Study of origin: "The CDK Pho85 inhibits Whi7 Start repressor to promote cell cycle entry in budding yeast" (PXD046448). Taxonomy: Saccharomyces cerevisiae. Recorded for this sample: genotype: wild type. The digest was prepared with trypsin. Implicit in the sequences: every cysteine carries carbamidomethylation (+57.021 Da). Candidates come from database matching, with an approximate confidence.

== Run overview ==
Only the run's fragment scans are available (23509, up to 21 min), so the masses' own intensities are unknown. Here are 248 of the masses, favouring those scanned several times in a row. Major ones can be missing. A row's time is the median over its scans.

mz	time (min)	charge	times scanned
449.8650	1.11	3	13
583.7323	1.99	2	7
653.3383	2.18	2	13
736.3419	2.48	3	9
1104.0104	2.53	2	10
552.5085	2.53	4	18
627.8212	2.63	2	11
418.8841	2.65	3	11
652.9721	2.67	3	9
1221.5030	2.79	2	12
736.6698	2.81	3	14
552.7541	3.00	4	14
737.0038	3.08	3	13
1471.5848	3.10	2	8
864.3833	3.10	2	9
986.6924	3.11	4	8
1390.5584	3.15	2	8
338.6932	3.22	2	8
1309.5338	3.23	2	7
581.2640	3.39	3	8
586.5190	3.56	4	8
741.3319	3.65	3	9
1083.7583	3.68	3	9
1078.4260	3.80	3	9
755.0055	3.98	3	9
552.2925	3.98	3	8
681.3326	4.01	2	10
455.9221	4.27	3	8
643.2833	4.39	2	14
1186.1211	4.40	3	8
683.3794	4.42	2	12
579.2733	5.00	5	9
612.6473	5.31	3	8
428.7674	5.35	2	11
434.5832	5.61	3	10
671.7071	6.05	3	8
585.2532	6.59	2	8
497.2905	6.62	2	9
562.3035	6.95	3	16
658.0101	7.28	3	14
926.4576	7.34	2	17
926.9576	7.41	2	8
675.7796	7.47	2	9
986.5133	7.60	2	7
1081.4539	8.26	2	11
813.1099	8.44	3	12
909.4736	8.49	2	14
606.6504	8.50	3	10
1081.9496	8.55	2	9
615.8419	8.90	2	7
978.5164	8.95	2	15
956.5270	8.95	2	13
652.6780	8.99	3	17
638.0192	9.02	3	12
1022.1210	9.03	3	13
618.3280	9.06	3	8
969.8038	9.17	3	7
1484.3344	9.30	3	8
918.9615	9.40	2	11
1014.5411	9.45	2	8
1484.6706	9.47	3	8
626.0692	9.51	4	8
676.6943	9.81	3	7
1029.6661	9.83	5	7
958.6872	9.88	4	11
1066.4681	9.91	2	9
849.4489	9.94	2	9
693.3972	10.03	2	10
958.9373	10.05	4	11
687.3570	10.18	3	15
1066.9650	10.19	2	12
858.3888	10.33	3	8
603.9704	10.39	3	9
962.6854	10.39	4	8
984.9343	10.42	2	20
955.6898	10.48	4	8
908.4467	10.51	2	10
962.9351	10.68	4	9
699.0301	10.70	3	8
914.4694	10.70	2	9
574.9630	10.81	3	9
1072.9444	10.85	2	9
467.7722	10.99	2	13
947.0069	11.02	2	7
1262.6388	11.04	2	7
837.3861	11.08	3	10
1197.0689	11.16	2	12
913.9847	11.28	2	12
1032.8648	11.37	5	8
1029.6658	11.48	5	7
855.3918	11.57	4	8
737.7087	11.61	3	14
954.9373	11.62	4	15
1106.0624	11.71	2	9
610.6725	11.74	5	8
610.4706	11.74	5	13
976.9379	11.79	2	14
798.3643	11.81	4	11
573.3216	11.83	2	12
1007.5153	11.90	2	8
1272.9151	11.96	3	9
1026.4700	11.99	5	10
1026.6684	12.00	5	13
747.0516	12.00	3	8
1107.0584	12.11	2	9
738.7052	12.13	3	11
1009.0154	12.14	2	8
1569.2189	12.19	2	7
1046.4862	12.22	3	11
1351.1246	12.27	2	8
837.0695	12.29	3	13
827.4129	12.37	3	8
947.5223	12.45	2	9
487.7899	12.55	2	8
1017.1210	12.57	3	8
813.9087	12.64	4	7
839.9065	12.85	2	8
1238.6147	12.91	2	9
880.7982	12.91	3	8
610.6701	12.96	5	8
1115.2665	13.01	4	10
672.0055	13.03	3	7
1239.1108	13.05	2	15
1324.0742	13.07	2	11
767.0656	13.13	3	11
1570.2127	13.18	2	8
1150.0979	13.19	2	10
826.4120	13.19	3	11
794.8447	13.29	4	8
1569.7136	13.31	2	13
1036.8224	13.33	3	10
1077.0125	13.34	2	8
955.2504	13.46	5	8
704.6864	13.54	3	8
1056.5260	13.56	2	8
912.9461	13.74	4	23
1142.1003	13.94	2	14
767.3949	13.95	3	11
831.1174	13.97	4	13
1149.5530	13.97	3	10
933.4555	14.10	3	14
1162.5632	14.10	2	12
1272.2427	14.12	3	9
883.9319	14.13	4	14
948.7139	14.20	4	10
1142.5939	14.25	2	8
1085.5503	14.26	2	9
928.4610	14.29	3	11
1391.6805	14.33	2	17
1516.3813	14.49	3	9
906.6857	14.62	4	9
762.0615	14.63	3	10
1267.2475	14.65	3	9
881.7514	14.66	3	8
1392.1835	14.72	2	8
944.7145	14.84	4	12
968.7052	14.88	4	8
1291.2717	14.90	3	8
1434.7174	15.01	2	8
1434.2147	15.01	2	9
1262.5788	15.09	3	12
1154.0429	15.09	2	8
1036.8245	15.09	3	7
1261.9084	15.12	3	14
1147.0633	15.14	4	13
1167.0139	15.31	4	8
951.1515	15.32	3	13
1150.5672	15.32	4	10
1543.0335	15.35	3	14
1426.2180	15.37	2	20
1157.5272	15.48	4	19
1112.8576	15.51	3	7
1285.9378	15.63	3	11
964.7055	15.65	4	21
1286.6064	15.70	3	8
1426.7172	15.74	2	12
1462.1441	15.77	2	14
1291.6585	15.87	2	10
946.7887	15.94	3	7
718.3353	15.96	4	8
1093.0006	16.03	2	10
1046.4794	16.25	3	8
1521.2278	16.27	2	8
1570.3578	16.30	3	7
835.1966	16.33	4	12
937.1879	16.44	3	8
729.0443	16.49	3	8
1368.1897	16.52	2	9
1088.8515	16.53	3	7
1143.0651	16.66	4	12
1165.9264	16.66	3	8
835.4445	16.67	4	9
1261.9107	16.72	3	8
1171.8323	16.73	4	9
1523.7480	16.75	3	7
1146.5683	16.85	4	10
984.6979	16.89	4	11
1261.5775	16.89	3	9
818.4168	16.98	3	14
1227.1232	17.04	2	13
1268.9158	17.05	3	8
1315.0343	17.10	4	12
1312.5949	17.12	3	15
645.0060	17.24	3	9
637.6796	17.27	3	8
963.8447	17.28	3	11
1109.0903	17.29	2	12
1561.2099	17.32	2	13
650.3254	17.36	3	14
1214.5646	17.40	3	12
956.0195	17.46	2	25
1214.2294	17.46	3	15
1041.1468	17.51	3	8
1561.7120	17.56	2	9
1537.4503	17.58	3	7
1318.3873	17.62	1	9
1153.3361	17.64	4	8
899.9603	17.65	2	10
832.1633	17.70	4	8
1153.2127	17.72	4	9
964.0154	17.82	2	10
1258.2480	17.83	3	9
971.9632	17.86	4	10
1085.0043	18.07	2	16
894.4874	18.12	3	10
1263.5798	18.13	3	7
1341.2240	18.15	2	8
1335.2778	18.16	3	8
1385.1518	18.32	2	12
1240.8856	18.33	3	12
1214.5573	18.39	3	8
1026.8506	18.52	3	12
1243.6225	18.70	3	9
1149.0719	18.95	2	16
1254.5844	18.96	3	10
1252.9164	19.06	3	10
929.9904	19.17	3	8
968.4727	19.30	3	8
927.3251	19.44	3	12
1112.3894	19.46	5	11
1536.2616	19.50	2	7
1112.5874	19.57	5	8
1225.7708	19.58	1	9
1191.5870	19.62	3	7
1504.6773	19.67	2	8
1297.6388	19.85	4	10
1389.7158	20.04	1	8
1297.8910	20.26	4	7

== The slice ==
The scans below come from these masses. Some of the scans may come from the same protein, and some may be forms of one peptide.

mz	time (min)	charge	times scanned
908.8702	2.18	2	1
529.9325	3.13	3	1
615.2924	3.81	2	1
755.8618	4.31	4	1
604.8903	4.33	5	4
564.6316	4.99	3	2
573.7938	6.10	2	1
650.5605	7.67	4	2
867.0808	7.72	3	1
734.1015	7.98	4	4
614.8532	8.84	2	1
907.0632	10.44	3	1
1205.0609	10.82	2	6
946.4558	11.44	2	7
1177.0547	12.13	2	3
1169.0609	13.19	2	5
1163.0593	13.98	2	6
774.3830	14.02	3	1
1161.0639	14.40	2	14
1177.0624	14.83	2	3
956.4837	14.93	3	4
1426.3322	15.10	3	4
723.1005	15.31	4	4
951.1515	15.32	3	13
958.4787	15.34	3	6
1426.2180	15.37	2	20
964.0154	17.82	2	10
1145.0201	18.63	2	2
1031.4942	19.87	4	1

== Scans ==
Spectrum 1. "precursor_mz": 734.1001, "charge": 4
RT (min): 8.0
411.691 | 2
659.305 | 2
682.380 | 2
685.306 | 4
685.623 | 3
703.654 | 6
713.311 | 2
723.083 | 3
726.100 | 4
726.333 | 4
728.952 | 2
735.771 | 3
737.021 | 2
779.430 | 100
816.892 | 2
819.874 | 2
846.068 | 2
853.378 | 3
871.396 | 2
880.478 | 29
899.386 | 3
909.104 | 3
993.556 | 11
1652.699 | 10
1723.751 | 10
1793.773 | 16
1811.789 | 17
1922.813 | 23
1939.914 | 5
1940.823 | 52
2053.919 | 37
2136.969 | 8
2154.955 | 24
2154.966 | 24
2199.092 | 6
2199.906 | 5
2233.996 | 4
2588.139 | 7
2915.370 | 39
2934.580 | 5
Leading candidate: unidentified

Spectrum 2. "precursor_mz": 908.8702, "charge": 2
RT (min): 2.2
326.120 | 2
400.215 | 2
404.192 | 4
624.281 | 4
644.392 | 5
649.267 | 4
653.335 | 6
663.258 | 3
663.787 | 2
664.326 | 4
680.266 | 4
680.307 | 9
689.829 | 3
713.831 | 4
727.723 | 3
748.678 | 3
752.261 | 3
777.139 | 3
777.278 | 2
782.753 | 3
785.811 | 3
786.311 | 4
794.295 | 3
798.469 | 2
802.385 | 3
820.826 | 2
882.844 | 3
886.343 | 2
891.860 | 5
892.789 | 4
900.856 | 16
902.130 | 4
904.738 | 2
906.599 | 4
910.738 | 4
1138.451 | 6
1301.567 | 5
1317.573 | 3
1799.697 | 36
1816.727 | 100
Leading candidate: NNSSNYNNNNGGYN(+0.98)GGR [very low]; or NNSSNYNNNN(+0.98)GGYNGGR [very low]
These differ only in where the modification sits.
Peak assignments for the first candidate:
| m/z | ion |
|---|---|
| 404.192 | y(4) |
| 624.281 | y(6) |
| 680.266 | b(6) |
| 777.278 | b(7)-NH3 |
| 785.811 | y(15)-H2O 2+ |
| 786.311 | y(15)-NH3 2+ |
| 794.295 | b(7) |
| 1816.727 | parent |

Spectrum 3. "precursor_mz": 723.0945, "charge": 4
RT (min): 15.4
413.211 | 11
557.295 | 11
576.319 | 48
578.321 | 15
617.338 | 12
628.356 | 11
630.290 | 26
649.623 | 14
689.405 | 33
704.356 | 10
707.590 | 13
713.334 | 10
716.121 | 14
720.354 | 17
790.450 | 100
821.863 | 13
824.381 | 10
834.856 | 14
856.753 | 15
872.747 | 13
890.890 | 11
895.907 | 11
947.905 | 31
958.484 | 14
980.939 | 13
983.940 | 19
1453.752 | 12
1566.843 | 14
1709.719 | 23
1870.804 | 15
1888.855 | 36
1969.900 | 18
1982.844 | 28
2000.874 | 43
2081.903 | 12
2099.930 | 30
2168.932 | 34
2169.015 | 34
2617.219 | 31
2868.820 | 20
Leading candidate: TTAPSVYPLAPVCGDTTGSSVTLGCLVK, carrying a calcium ion in place of two protons (+37.947 Da) at an undetermined site [low]
Peak assignments:
| m/z | ion |
|---|---|
| 557.295 | b(6) |
| 576.319 | y(5) |
| 689.405 | y(6) |
| 720.354 | b(7) |
| 790.450 | y(7) |
| 1888.855 | y(18) |
| 1982.844 | b(20)-H2O |
| 2000.874 | b(20) |
| 2081.903 | b(21)-H2O |
| 2099.930 | b(21) |

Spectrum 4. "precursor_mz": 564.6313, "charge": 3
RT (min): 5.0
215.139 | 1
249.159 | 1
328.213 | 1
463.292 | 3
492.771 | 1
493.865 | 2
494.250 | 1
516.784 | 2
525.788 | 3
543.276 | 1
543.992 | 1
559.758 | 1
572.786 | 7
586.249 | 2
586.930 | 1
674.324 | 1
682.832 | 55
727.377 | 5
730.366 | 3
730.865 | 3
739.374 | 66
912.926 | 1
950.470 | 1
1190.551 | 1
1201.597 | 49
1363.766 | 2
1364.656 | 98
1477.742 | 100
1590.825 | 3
Leading candidate: no peptide assigned

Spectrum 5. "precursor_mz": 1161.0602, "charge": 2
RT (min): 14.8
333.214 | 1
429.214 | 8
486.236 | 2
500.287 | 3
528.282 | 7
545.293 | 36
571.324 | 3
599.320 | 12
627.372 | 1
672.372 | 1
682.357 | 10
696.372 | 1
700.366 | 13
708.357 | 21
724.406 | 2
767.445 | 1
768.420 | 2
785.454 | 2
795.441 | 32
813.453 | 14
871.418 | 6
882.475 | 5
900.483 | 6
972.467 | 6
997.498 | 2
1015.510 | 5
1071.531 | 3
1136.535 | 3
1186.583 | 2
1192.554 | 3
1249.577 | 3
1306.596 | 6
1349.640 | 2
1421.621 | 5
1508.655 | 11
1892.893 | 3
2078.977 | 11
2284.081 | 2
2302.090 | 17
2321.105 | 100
Leading candidate: LEWVASISGGVSYTYYPDSVK [high]
Peak assignments:
| m/z | ion |
|---|---|
| 333.214 | y(3) |
| 429.214 | b(3) |
| 486.236 | internal EWVA |
| 500.287 | a(4) |
| 528.282 | b(4) |
| 545.293 | y(5) |
| 571.324 | a(5) |
| 599.320 | b(5) |
| 708.357 | y(6) |
| 871.418 | y(7) |
| 972.467 | y(8) |

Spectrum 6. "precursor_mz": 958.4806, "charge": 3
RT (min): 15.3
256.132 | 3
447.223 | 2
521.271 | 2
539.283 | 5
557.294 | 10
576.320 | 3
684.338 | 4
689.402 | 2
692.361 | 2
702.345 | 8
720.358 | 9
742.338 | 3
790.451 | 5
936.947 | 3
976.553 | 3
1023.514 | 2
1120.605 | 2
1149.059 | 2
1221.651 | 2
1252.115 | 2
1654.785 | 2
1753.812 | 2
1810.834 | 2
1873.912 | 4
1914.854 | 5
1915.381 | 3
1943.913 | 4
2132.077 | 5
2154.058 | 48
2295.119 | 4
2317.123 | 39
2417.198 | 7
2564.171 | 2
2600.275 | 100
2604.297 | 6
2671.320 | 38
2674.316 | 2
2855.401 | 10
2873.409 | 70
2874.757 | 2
Leading candidate: TTAPSVYPLAPVCGDTTGSSVTLGCLVK plus a sodium ion in place of a proton (+21.982 Da), site not determined [high]
Peak assignments:
| m/z | ion |
|---|---|
| 256.132 | b(3)-H2O |
| 447.223 | internal PSVY |
| 539.283 | b(6)-H2O |
| 557.294 | b(6) |
| 576.320 | y(5) |
| 689.402 | y(6) |
| 692.361 | a(7) |
| 702.345 | b(7)-H2O |
| 720.358 | b(7) |
| 790.451 | y(7) |
| 936.947 | y(18) 2+ |
| 976.553 | y(9) |
| 1120.605 | y(11) |
| 1221.651 | y(12) |
| 1252.115 | y(24) 2+ |
| 1753.812 | b(17) |
| 1810.834 | b(18) |
| 1943.913 | y(19) |
| 2154.058 | y(21) |
| 2317.123 | y(22) |
| 2600.275 | y(25) |
| 2671.320 | y(26) |
| 2873.409 | parent |

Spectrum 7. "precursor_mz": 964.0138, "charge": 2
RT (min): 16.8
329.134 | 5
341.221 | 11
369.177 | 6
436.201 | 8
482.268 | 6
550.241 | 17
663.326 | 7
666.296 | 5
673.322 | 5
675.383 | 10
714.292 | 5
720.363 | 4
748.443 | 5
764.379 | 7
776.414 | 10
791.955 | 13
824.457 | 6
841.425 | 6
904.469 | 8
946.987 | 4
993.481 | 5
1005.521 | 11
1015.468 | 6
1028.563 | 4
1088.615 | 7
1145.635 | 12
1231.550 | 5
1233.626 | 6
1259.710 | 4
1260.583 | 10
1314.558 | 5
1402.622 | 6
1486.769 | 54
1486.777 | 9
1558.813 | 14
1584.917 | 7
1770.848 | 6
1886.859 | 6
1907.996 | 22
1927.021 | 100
Leading candidate: CP(+15.99)APNLLGGPSVFIFPPK [very low]
Peak assignments:
| m/z | ion |
|---|---|
| 341.221 | y(3) |
| 748.443 | y(6) |
| 764.379 | b(7)-H2O |
| 791.955 | y(15) 2+ |
| 993.481 | b(10) |
| 1088.615 | y(10) |
| 1145.635 | y(11) |
| 1927.021 | parent |

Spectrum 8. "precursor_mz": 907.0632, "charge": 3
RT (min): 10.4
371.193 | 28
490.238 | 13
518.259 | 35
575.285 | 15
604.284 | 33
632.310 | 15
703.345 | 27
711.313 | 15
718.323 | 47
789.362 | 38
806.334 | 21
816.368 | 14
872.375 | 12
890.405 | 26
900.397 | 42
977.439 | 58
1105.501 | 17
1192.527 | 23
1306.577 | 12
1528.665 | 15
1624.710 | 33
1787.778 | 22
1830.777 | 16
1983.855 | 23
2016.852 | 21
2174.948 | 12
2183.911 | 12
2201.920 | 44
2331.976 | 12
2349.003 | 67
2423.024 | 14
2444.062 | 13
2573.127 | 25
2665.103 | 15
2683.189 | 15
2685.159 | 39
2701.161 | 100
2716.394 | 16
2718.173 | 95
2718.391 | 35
Leading candidate: no peptide assigned

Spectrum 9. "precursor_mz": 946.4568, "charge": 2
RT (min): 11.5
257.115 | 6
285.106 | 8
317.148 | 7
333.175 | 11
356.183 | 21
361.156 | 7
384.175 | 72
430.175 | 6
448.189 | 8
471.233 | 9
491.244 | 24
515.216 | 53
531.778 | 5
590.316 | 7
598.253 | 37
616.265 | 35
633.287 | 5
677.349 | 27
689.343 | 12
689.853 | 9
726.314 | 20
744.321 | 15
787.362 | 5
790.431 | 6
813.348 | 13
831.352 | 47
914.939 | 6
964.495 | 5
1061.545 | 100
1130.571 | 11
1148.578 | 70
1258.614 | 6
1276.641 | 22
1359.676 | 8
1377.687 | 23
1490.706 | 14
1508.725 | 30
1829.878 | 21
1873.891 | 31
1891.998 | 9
Leading candidate: unknown

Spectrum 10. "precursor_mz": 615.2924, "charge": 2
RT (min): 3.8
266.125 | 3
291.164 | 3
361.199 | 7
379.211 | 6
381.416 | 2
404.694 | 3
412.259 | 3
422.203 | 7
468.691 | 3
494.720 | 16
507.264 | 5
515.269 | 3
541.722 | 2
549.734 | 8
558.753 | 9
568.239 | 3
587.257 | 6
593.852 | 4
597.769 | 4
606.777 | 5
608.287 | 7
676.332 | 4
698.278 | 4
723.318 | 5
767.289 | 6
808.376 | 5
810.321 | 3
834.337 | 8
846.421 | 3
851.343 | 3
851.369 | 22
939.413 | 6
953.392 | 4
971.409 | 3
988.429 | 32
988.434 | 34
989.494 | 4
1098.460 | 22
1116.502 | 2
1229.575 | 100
Leading candidate: IQHQDWMSGK [very high]
Peak assignments:
| m/z | ion |
|---|---|
| 266.125 | internal QH |
| 291.164 | y(3) |
| 361.199 | b(3)-H2O |
| 379.211 | b(3) |
| 404.694 | b(6) 2+ |
| 422.203 | y(4) |
| 494.720 | y(8) 2+ |
| 507.264 | b(4) |
| 549.734 | y(9)-H2O 2+ |
| 558.753 | y(9) 2+ |
| 606.777 | parent-NH3 2+ |
| 608.287 | y(5) |
| 723.318 | y(6) |
| 808.376 | b(6) |
| 834.337 | y(7)-NH3 |
| 851.369 | y(7) |
| 939.413 | b(7) |
| 971.409 | y(8)-NH3 |
| 988.429 | y(8) |
| 1098.460 | y(9)-H2O |
| 1116.502 | y(9) |
| 1229.575 | parent |

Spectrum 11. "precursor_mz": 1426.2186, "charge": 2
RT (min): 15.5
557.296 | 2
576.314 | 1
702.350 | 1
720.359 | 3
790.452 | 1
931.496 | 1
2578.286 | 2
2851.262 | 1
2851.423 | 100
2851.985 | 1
Relative to scan 6, this peptide measures about 22.00 Da lighter. The peaks in common include that scan's b(6), b(7), y(5) and y(7). Shifted by that mass: that scan's y(25) to 2578.286.
Leading candidate: TTAPSVYPLAPVCGDTTGSSVTLGCLVK [low]
Peak assignments:
| m/z | ion |
|---|---|
| 557.296 | b(6) |
| 576.314 | y(5) |
| 702.350 | b(7)-H2O |
| 720.359 | b(7) |
| 790.452 | y(7) |
| 2578.286 | y(25) |
| 2851.423 | parent |

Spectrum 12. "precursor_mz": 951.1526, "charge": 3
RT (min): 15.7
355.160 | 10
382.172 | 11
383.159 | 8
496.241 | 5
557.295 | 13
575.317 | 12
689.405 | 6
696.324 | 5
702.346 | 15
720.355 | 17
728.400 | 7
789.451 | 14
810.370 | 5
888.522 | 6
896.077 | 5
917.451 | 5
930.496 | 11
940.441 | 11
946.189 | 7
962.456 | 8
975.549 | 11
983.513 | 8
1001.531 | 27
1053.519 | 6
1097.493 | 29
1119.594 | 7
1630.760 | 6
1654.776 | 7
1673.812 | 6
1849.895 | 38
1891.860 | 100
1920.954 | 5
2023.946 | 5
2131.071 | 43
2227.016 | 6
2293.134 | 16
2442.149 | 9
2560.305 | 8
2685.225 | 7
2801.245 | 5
Relative to scan 6, the neutral mass is about 21.98 Da lighter. Recurring here: scan 6's b(6), b(7) and y(6).
Leading candidate: TTAPSVYPLAPVCGDTTGSSVTLGCLVK [high]
Peak assignments:
| m/z | ion |
|---|---|
| 557.295 | b(6) |
| 689.405 | y(6) |
| 702.346 | b(7)-H2O |
| 720.355 | b(7) |
| 917.451 | y(18)-NH3 2+ |
| 930.496 | b(9) |
| 983.513 | b(10)-H2O |
| 1001.531 | b(10) |
| 1630.760 | b(16) |
| 1654.776 | y(16) |
| 2560.305 | y(25)-H2O |

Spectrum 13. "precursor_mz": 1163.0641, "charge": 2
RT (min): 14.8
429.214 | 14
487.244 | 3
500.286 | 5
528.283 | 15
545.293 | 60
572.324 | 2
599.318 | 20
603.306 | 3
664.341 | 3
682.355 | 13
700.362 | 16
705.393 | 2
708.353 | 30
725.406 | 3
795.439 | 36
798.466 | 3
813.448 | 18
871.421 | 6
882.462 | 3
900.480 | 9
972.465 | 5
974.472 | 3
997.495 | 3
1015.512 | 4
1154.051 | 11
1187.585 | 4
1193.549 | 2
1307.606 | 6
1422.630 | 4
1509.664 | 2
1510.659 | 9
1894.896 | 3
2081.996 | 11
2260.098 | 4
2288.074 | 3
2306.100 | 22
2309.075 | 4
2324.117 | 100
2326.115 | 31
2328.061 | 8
Leading candidate: no confident match

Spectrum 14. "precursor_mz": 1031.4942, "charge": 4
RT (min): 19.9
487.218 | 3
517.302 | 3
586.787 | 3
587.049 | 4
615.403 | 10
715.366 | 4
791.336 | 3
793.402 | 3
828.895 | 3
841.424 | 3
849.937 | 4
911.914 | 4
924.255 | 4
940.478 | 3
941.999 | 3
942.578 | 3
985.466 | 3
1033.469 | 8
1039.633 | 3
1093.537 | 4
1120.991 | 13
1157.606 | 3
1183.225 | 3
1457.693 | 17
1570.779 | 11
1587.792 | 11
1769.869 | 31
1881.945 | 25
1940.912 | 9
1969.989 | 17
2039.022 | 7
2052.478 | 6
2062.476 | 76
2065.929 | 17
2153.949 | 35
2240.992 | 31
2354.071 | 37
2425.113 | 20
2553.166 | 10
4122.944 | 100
Leading candidate: IDENKVDNMLDGLLQAISSEDPQDIDTDEMQDFLKK [high]
Peak assignments:
| m/z | ion |
|---|---|
| 487.218 | internal DENK |
| 586.787 | b(10) 2+ |
| 941.999 | b(17) 2+ |
| 1093.537 | b(20) 2+ |
| 1120.991 | y(19) 2+ |
| 1457.693 | b(13) |
| 1570.779 | b(14) |
| 1769.869 | b(16) |
| 1969.989 | b(18) |
| 2039.022 | b(19)-H2O |
| 2153.949 | y(18) |
| 2240.992 | y(19) |
| 2354.071 | y(20) |
| 2425.113 | y(21) |
| 2553.166 | y(22) |
| 4122.944 | parent |

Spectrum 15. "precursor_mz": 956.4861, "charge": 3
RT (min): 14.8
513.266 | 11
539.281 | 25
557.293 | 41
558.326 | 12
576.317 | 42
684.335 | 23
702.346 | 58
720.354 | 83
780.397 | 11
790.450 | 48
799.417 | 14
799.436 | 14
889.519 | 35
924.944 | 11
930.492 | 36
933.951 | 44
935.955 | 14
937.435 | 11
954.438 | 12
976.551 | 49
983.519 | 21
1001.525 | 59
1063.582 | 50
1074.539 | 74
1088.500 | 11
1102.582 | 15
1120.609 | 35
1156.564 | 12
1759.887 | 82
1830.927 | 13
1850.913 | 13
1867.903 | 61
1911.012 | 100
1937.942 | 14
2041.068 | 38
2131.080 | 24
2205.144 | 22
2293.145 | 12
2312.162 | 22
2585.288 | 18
Leading candidate: TTAPSVYPLAP(+15.99)VCGDTTGSSVTLGCLVK [very low]
Peak assignments:
| m/z | ion |
|---|---|
| 539.281 | b(6)-H2O |
| 557.293 | b(6) |
| 576.317 | y(5) |
| 702.346 | b(7)-H2O |
| 720.354 | b(7) |
| 790.450 | y(7) |
| 889.519 | y(8) |
| 924.944 | y(18)-H2O 2+ |
| 930.492 | b(9) |
| 933.951 | y(18) 2+ |
| 976.551 | y(9) |
| 983.519 | b(10)-H2O |
| 1001.525 | b(10) |
| 1063.582 | y(10) |
| 1074.539 | y(21) 2+ |
| 1102.582 | y(11)-H2O |
| 1120.609 | y(11) |
| 1937.942 | y(19) |
| 2293.145 | y(22)-H2O |

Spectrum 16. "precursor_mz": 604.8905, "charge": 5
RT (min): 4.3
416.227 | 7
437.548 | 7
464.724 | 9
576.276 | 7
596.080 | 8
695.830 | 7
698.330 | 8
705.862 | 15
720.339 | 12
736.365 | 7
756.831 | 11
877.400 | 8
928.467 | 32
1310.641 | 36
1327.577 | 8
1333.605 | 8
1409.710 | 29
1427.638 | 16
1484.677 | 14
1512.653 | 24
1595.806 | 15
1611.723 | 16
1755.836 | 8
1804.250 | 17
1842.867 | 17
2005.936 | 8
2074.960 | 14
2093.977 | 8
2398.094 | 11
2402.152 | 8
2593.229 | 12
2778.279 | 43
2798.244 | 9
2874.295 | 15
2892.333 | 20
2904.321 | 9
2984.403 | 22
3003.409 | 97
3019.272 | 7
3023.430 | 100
Leading candidate: KNWVERN(+0.98)SYSCSVVHEGLHNHHTTK [moderate]; or KN(+0.98)WVERNSYSCSVVHEGLHNHHTTK [very low]
These differ only in where the modification sits.
Peak assignments for the first candidate:
| m/z | ion |
|---|---|
| 437.548 | y(11) 3+ |
| 698.330 | y(18) 3+ |
| 720.339 | y(6)-NH3 |
| 756.831 | b(12) 2+ |
| 928.467 | b(7) |
| 1310.641 | y(11) |
| 1409.710 | y(12) |
| 1512.653 | b(12) |
| 1595.806 | y(14) |
| 1611.723 | b(13) |
| 1755.836 | y(15) |
| 1842.867 | y(16) |
| 2005.936 | y(17) |
| 2074.960 | y(18)-H2O |
| 2398.094 | b(20) |
| 2778.279 | y(23) |
| 2874.295 | b(24) |
| 2892.333 | y(24) |

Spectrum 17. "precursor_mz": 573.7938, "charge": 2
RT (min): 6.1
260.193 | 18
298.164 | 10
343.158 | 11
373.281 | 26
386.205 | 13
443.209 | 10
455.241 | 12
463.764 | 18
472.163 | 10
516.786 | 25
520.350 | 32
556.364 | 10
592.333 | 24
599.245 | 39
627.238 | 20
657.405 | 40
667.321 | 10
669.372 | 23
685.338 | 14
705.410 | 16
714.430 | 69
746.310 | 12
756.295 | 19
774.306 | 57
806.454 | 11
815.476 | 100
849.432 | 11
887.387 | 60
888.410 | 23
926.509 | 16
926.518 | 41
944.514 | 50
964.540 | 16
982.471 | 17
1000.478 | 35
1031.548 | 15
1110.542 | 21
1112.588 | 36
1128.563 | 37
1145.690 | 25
Leading candidate: DSETGHFLLK [very high]
Peak assignments:
| m/z | ion |
|---|---|
| 260.193 | y(2) |
| 373.281 | y(3) |
| 455.241 | internal GHFL |
| 463.764 | y(8)-H2O 2+ |
| 472.163 | b(5)-H2O |
| 520.350 | y(4) |
| 599.245 | a(6) |
| 627.238 | b(6) |
| 657.405 | y(5) |
| 714.430 | y(6) |
| 746.310 | a(7) |
| 756.295 | b(7)-H2O |
| 774.306 | b(7) |
| 815.476 | y(7) |
| 887.387 | b(8) |
| 926.509 | y(8)-H2O |
| 944.514 | y(8) |
| 982.471 | b(9)-H2O |
| 1000.478 | b(9) |
| 1031.548 | y(9) |

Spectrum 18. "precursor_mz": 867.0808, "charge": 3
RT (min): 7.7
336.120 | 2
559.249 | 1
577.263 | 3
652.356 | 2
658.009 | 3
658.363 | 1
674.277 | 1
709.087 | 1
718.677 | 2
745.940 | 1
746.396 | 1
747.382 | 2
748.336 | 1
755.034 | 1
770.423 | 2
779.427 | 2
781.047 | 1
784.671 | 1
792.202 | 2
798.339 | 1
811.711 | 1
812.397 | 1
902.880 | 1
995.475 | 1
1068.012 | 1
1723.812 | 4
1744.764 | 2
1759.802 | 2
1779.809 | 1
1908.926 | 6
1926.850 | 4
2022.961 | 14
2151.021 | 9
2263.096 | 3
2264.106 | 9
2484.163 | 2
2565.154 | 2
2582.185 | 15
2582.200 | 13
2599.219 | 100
Leading candidate: DGYLQNNATEGDAEHITPDNLRR [high]
Peak assignments:
| m/z | ion |
|---|---|
| 336.120 | b(3) |
| 559.249 | b(5)-H2O |
| 577.263 | b(5) |
| 674.277 | b(6)-NH3 |
| 747.382 | y(13) 2+ |
| 770.423 | y(6) |
| 1908.926 | y(17) |
| 1926.850 | b(18) |
| 2022.961 | y(18) |
| 2151.021 | y(19) |
| 2264.106 | y(20) |
| 2599.219 | parent |

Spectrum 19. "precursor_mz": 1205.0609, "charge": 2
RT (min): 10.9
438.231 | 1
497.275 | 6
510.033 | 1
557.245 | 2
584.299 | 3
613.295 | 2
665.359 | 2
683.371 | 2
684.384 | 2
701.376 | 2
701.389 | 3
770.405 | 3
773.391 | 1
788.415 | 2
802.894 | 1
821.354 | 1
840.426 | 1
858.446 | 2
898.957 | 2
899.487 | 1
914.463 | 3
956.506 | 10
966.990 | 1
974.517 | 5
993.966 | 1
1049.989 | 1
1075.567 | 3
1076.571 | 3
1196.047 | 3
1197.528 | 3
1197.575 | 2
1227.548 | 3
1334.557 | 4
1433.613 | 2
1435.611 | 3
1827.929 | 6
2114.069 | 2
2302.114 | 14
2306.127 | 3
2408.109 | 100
Leading candidate: unidentified

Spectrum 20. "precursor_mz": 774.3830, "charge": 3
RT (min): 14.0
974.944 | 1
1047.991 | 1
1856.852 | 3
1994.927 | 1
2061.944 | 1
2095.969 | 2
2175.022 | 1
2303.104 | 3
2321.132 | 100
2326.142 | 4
Leading candidate: LEWVASISGGVSYTYYPDSVK [low]
Peak assignments:
| m/z | ion |
|---|---|
| 2061.944 | y(19)-NH3 |
| 2175.022 | b(20) |
| 2321.132 | parent |

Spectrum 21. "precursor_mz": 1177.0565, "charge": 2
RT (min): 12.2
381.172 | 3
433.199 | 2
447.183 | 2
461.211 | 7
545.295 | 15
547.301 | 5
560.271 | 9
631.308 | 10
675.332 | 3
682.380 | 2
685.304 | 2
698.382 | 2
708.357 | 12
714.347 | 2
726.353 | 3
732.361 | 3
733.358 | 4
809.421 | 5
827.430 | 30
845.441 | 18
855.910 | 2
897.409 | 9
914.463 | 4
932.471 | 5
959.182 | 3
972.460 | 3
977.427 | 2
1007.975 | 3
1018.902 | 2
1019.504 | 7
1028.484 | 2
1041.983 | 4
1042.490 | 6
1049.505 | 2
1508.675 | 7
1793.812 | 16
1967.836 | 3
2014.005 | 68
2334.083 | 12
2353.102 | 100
Leading candidate: LEW(+31.99)VASISGGVSYTYYPDSVK [low]
Peak assignments:
| m/z | ion |
|---|---|
| 461.211 | b(3) |
| 545.295 | y(5) |
| 560.271 | b(4) |
| 631.308 | b(5) |
| 708.357 | y(6) |
| 972.460 | y(8) |

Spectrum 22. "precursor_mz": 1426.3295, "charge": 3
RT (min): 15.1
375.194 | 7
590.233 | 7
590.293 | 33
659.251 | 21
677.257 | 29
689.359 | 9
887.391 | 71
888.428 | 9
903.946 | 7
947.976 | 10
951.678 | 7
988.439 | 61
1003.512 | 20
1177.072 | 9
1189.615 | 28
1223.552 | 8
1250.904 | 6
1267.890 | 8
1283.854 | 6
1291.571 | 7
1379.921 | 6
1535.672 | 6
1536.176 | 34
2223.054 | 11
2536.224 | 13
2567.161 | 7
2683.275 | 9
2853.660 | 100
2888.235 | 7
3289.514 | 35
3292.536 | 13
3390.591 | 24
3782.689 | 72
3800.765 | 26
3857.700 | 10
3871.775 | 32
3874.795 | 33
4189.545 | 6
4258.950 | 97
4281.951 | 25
Leading candidate: NMEQSSPITPSMYQFGQQQSNSICGSTVSVNSLVNTNNK [high]
Peak assignments:
| m/z | ion |
|---|---|
| 375.194 | y(3) |
| 590.233 | b(5) |
| 590.293 | y(5) |
| 659.251 | b(6)-H2O |
| 677.257 | b(6) |
| 689.359 | y(6) |
| 887.391 | b(8) |
| 903.946 | y(17) 2+ |
| 988.439 | b(9) |
| 1003.512 | y(9) |
| 1189.615 | y(11) |
| 2223.054 | y(21) |
| 2536.224 | y(24) |
| 2567.161 | b(23)-NH3 |
| 2683.275 | y(25) |
| 2888.235 | b(26) |
| 3289.514 | y(30) |
| 3390.591 | y(31) |

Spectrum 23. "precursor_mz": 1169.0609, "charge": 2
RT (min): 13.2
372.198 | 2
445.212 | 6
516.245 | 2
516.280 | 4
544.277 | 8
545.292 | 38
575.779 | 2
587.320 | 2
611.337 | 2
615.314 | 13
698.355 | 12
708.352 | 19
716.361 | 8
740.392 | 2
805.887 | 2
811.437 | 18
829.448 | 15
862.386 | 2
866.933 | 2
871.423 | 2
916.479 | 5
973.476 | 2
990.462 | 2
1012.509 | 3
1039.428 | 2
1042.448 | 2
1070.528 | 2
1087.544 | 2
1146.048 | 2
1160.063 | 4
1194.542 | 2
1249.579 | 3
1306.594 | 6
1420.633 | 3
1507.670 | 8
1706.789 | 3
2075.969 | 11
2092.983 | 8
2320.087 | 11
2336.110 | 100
Leading candidate: LEW(+15.99)VASISGGVSYTYYPDSVK [low]
Peak assignments:
| m/z | ion |
|---|---|
| 445.212 | b(3) |
| 516.280 | a(4) |
| 544.277 | b(4) |
| 545.292 | y(5) |
| 587.320 | a(5) |
| 615.314 | b(5) |
| 708.352 | y(6) |
| 871.423 | y(7) |
| 1160.063 | parent-H2O 2+ |

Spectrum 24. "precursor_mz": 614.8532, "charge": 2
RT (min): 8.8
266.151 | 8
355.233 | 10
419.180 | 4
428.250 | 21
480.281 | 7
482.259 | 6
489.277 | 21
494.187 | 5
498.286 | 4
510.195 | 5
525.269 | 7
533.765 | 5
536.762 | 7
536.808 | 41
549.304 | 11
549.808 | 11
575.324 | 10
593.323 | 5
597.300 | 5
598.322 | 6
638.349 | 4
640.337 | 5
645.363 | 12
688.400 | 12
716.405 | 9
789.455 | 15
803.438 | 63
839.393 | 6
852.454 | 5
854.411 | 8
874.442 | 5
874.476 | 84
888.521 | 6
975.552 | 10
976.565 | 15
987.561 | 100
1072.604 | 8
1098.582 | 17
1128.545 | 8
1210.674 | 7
Leading candidate: LQIASNLNISR [very high]
Peak assignments:
| m/z | ion |
|---|---|
| 355.233 | b(3) |
| 428.250 | internal LNIS |
| 489.277 | y(4) |
| 549.304 | y(10)-H2O 2+ |
| 549.808 | y(10)-H2O 2+ isotope |
| 716.405 | y(6) |
| 803.438 | y(7) |
| 874.476 | y(8) |
| 987.561 | y(9) |
| 1098.582 | y(10)-NH3 |

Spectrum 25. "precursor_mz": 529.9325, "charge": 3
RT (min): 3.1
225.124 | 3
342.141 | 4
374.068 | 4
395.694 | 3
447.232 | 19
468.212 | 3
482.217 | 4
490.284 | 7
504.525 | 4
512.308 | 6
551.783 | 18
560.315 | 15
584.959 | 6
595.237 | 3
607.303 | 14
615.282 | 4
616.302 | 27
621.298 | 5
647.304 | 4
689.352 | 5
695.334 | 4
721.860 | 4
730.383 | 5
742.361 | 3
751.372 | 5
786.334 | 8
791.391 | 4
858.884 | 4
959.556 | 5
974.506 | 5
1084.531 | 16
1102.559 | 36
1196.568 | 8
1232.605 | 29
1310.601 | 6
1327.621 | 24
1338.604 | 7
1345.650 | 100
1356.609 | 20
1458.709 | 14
Leading candidate: ELNEQREELANSR [very high]
Peak assignments:
| m/z | ion |
|---|---|
| 225.124 | b(2)-H2O |
| 447.232 | y(4) |
| 468.212 | b(4)-H2O |
| 551.783 | y(9) 2+ |
| 560.315 | y(5) |
| 607.303 | y(10)-H2O 2+ |
| 616.302 | y(10) 2+ |
| 689.352 | y(6) |
| 974.506 | y(8) |
| 1084.531 | y(9)-H2O |
| 1102.559 | y(9) |
| 1327.621 | y(11)-H2O |
| 1345.650 | y(11) |
| 1458.709 | y(12) |

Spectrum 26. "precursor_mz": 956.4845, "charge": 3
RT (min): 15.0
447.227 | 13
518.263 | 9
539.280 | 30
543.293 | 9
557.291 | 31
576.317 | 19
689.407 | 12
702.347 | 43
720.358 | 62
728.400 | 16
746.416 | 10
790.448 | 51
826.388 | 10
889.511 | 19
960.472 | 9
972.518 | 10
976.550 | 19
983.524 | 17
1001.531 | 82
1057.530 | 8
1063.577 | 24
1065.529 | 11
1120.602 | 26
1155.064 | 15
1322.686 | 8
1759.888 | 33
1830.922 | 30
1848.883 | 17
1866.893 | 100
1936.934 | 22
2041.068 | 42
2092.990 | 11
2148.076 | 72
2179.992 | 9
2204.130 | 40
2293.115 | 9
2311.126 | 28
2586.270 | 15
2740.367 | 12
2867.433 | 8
Leading candidate: TTAPSVYPLAP(+15.99)VCGDTTGSSVTLGCLVK [very low]
Peak assignments:
| m/z | ion |
|---|---|
| 539.280 | b(6)-H2O |
| 557.291 | b(6) |
| 576.317 | y(5) |
| 689.407 | y(6) |
| 702.347 | b(7)-H2O |
| 720.358 | b(7) |
| 790.448 | y(7) |
| 889.511 | y(8) |
| 960.472 | y(19)-H2O 2+ |
| 976.550 | y(9) |
| 983.524 | b(10)-H2O |
| 1001.531 | b(10) |
| 1063.577 | y(10) |
| 1065.529 | y(21)-H2O 2+ |
| 1120.602 | y(11) |
| 1322.686 | y(13) |
| 1848.883 | y(18)-H2O |
| 1866.893 | y(18) |
| 2148.076 | y(21) |
| 2293.115 | y(22)-H2O |
| 2311.126 | y(22) |
| 2867.433 | parent |

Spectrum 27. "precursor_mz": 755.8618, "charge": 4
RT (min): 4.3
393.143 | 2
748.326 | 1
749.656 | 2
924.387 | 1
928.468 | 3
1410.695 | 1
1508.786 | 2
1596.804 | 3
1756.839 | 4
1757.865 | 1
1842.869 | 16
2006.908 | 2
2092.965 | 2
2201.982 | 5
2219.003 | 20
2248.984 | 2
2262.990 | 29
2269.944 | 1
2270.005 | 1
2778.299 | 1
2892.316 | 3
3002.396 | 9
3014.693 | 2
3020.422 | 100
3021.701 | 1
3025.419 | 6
Leading candidate: KNWVERN(+0.98)SYSCSVVHEGLHNHHTTK [very low]; or KNWVERNSYSCSVVHEGLHN(+0.98)HHTTK [very low]; or KN(+0.98)WVERNSYSCSVVHEGLHNHHTTK [very low]
These differ only in where the modification sits.
Peak assignments for the first candidate:
| m/z | ion |
|---|---|
| 748.326 | b(12)-NH3 2+ |
| 928.468 | b(7) |
| 1508.786 | y(13) |
| 1842.869 | y(16) |
| 2092.965 | y(18) |
| 2778.299 | y(23) |
| 2892.316 | y(24) |
| 3020.422 | parent |

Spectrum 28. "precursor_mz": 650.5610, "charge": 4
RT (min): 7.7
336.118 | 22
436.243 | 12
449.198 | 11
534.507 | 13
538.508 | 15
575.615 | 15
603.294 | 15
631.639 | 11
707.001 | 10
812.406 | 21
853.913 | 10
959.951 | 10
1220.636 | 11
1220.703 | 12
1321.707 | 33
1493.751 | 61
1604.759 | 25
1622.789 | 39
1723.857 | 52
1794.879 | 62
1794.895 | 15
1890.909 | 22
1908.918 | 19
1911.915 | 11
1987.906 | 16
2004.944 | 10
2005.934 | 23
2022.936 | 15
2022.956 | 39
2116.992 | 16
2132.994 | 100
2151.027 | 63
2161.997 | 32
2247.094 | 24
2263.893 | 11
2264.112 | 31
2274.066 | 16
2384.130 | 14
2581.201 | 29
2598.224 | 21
The same neutral mass as scan 18, in a different charge state and at about the same time. Recurring here: that scan's b(3), y(17), y(18), y(19) and y(20).
Leading candidate: DGYLQNNATEGDAEHITPDNLRR [high]
Peak assignments:
| m/z | ion |
|---|---|
| 336.118 | b(3) |
| 436.243 | y(7) 2+ |
| 449.198 | b(4) |
| 853.913 | y(15)-NH3 2+ |
| 1321.707 | y(11) |
| 1493.751 | y(13) |
| 1604.759 | y(14)-H2O |
| 1622.789 | y(14) |
| 1723.857 | y(15) |
| 1794.879 | y(16) |
| 1890.909 | y(17)-H2O |
| 1908.918 | y(17) |
| 2004.944 | y(18)-H2O |
| 2005.934 | y(18)-NH3 |
| 2022.956 | y(18) |
| 2132.994 | y(19)-H2O |
| 2151.027 | y(19) |
| 2247.094 | y(20)-NH3 |
| 2264.112 | y(20) |

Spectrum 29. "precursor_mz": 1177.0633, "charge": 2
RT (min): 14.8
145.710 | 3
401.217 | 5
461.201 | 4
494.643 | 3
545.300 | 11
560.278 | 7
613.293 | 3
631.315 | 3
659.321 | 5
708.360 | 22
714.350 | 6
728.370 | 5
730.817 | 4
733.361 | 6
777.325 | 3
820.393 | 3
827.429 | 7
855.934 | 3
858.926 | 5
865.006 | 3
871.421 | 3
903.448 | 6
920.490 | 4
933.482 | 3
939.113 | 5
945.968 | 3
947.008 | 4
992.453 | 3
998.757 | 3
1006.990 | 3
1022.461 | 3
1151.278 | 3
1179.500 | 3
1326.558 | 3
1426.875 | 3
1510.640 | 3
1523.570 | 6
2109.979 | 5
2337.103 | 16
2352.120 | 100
Leading candidate: LEW(+31.99)VASISGGVSYTYYPDSVK [low]
Peak assignments:
| m/z | ion |
|---|---|
| 461.201 | b(3) |
| 545.300 | y(5) |
| 560.278 | b(4) |
| 613.293 | b(5)-H2O |
| 631.315 | b(5) |
| 708.360 | y(6) |
| 871.421 | y(7) |

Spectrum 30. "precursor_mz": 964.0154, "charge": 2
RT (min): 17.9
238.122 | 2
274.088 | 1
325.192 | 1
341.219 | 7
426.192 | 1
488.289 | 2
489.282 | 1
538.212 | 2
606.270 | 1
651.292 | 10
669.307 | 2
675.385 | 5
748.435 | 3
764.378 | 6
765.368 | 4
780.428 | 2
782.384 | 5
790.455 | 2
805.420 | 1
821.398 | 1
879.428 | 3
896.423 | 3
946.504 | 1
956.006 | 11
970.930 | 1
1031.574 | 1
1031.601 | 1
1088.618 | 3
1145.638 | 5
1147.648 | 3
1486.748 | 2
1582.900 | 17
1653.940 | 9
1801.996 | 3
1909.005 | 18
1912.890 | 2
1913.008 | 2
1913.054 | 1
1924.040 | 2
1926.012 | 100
Leading candidate: CP(+15.99)APNLLGGPSVFIFPPK [high]
Peak assignments:
| m/z | ion |
|---|---|
| 274.088 | b(2) |
| 341.219 | y(3) |
| 488.289 | y(4) |
| 538.212 | b(5)-H2O |
| 651.292 | b(6)-H2O |
| 669.307 | b(6) |
| 748.435 | y(6) |
| 764.378 | b(7)-H2O |
| 765.368 | b(7)-NH3 |
| 782.384 | b(7) |
| 821.398 | b(8)-H2O |
| 896.423 | b(9) |
| 1031.601 | y(9) |
| 1088.618 | y(10) |
| 1145.638 | y(11) |
| 1582.900 | y(15) |
| 1653.940 | y(16) |

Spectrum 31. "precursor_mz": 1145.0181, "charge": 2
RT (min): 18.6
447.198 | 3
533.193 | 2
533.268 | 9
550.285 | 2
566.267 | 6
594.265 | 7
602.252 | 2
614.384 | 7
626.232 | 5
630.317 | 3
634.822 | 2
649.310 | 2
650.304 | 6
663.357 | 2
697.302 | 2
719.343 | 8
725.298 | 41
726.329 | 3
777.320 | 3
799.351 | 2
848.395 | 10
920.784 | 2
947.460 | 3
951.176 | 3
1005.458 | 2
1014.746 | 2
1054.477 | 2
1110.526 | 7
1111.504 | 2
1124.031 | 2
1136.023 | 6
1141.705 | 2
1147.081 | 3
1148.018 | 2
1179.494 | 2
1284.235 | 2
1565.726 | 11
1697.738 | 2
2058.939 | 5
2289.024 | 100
Leading candidate: MVTDFMPEDIYVEWTNNGK [very high]
Peak assignments:
| m/z | ion |
|---|---|
| 447.198 | b(4) |
| 533.268 | y(5) |
| 566.267 | a(5) |
| 594.265 | b(5) |
| 719.343 | y(6) |
| 725.298 | b(6) |
| 848.395 | y(7) |
| 947.460 | y(8) |
| 1110.526 | y(9) |
| 1136.023 | parent-H2O 2+ |
| 1179.494 | b(10) |
| 2058.939 | y(17) |
| 2289.024 | parent |

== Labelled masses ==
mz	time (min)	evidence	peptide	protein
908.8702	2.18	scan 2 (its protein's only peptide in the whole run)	NNSSNYNNNNGGYN(+0.98)GGR (only a guess)	DED1, if the peptide is right (rests on one peptide)
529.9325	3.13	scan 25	ELNEQREELANSR	SWI6
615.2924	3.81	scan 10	IQHQDWMSGK	-
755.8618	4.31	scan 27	KNWVERN(+0.98)SYSCSVVHEGLHNHHTTK (only a guess)	-
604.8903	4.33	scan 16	KNWVERN(+0.98)SYSCSVVHEGLHNHHTTK (site uncertain)	-
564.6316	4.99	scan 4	unknown	-
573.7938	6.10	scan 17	DSETGHFLLK	SWI6
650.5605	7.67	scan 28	DGYLQNNATEGDAEHITPDNLRR	ACS2
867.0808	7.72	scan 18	DGYLQNNATEGDAEHITPDNLRR	ACS2
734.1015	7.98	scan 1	unknown	-
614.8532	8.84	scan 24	LQIASNLNISR	CLN2
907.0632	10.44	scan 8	unknown	-
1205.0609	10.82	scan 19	unknown	-
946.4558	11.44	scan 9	unknown	-
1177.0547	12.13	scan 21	LEW(+31.99)VASISGGVSYTYYPDSVK (only a guess)	-
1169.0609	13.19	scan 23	LEW(+15.99)VASISGGVSYTYYPDSVK (only a guess)	-
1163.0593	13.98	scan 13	unknown	-
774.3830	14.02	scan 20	LEWVASISGGVSYTYYPDSVK (uncertain)	-
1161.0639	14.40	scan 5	LEWVASISGGVSYTYYPDSVK	-
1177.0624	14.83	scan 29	LEW(+31.99)VASISGGVSYTYYPDSVK (only a guess)	-
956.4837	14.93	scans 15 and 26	TTAPSVYPLAP(+15.99)VCGDTTGSSVTLGCLVK (only a guess)	-
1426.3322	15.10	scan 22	NMEQSSPITPSMYQFGQQQSNSICGSTVSVNSLVNTNNK	CLN2
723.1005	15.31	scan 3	TTAPSVYPLAPVCGDTTGSSVTLGCLVK with a calcium ion in place of two protons (+37.947 Da); the site is not settled (only a guess)	-
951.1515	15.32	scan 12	TTAPSVYPLAPVCGDTTGSSVTLGCLVK	-
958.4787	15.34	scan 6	TTAPSVYPLAPVCGDTTGSSVTLGCLVK plus a sodium ion in place of a proton (+21.982 Da), site not determined	-
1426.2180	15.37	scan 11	TTAPSVYPLAPVCGDTTGSSVTLGCLVK (uncertain)	-
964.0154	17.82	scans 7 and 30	CP(+15.99)APNLLGGPSVFIFPPK	-
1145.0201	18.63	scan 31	MVTDFMPEDIYVEWTNNGK	-
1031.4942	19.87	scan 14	IDENKVDNMLDGLLQAISSEDPQDIDTDEMQDFLKK	SWI6

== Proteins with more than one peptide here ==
- Scans 14, 17 and 25: 3 peptides of Regulatory protein SWI6 (SWI6, P09959). These scans cover residues 23-32, 591-603 and 765-800 of its 803 residues.
- Scans 22 and 24: 2 peptides of G1/S-specific cyclin CLN2 (CLN2, P20438). These scans cover residues 365-375 and 422-460 of its 545 residues.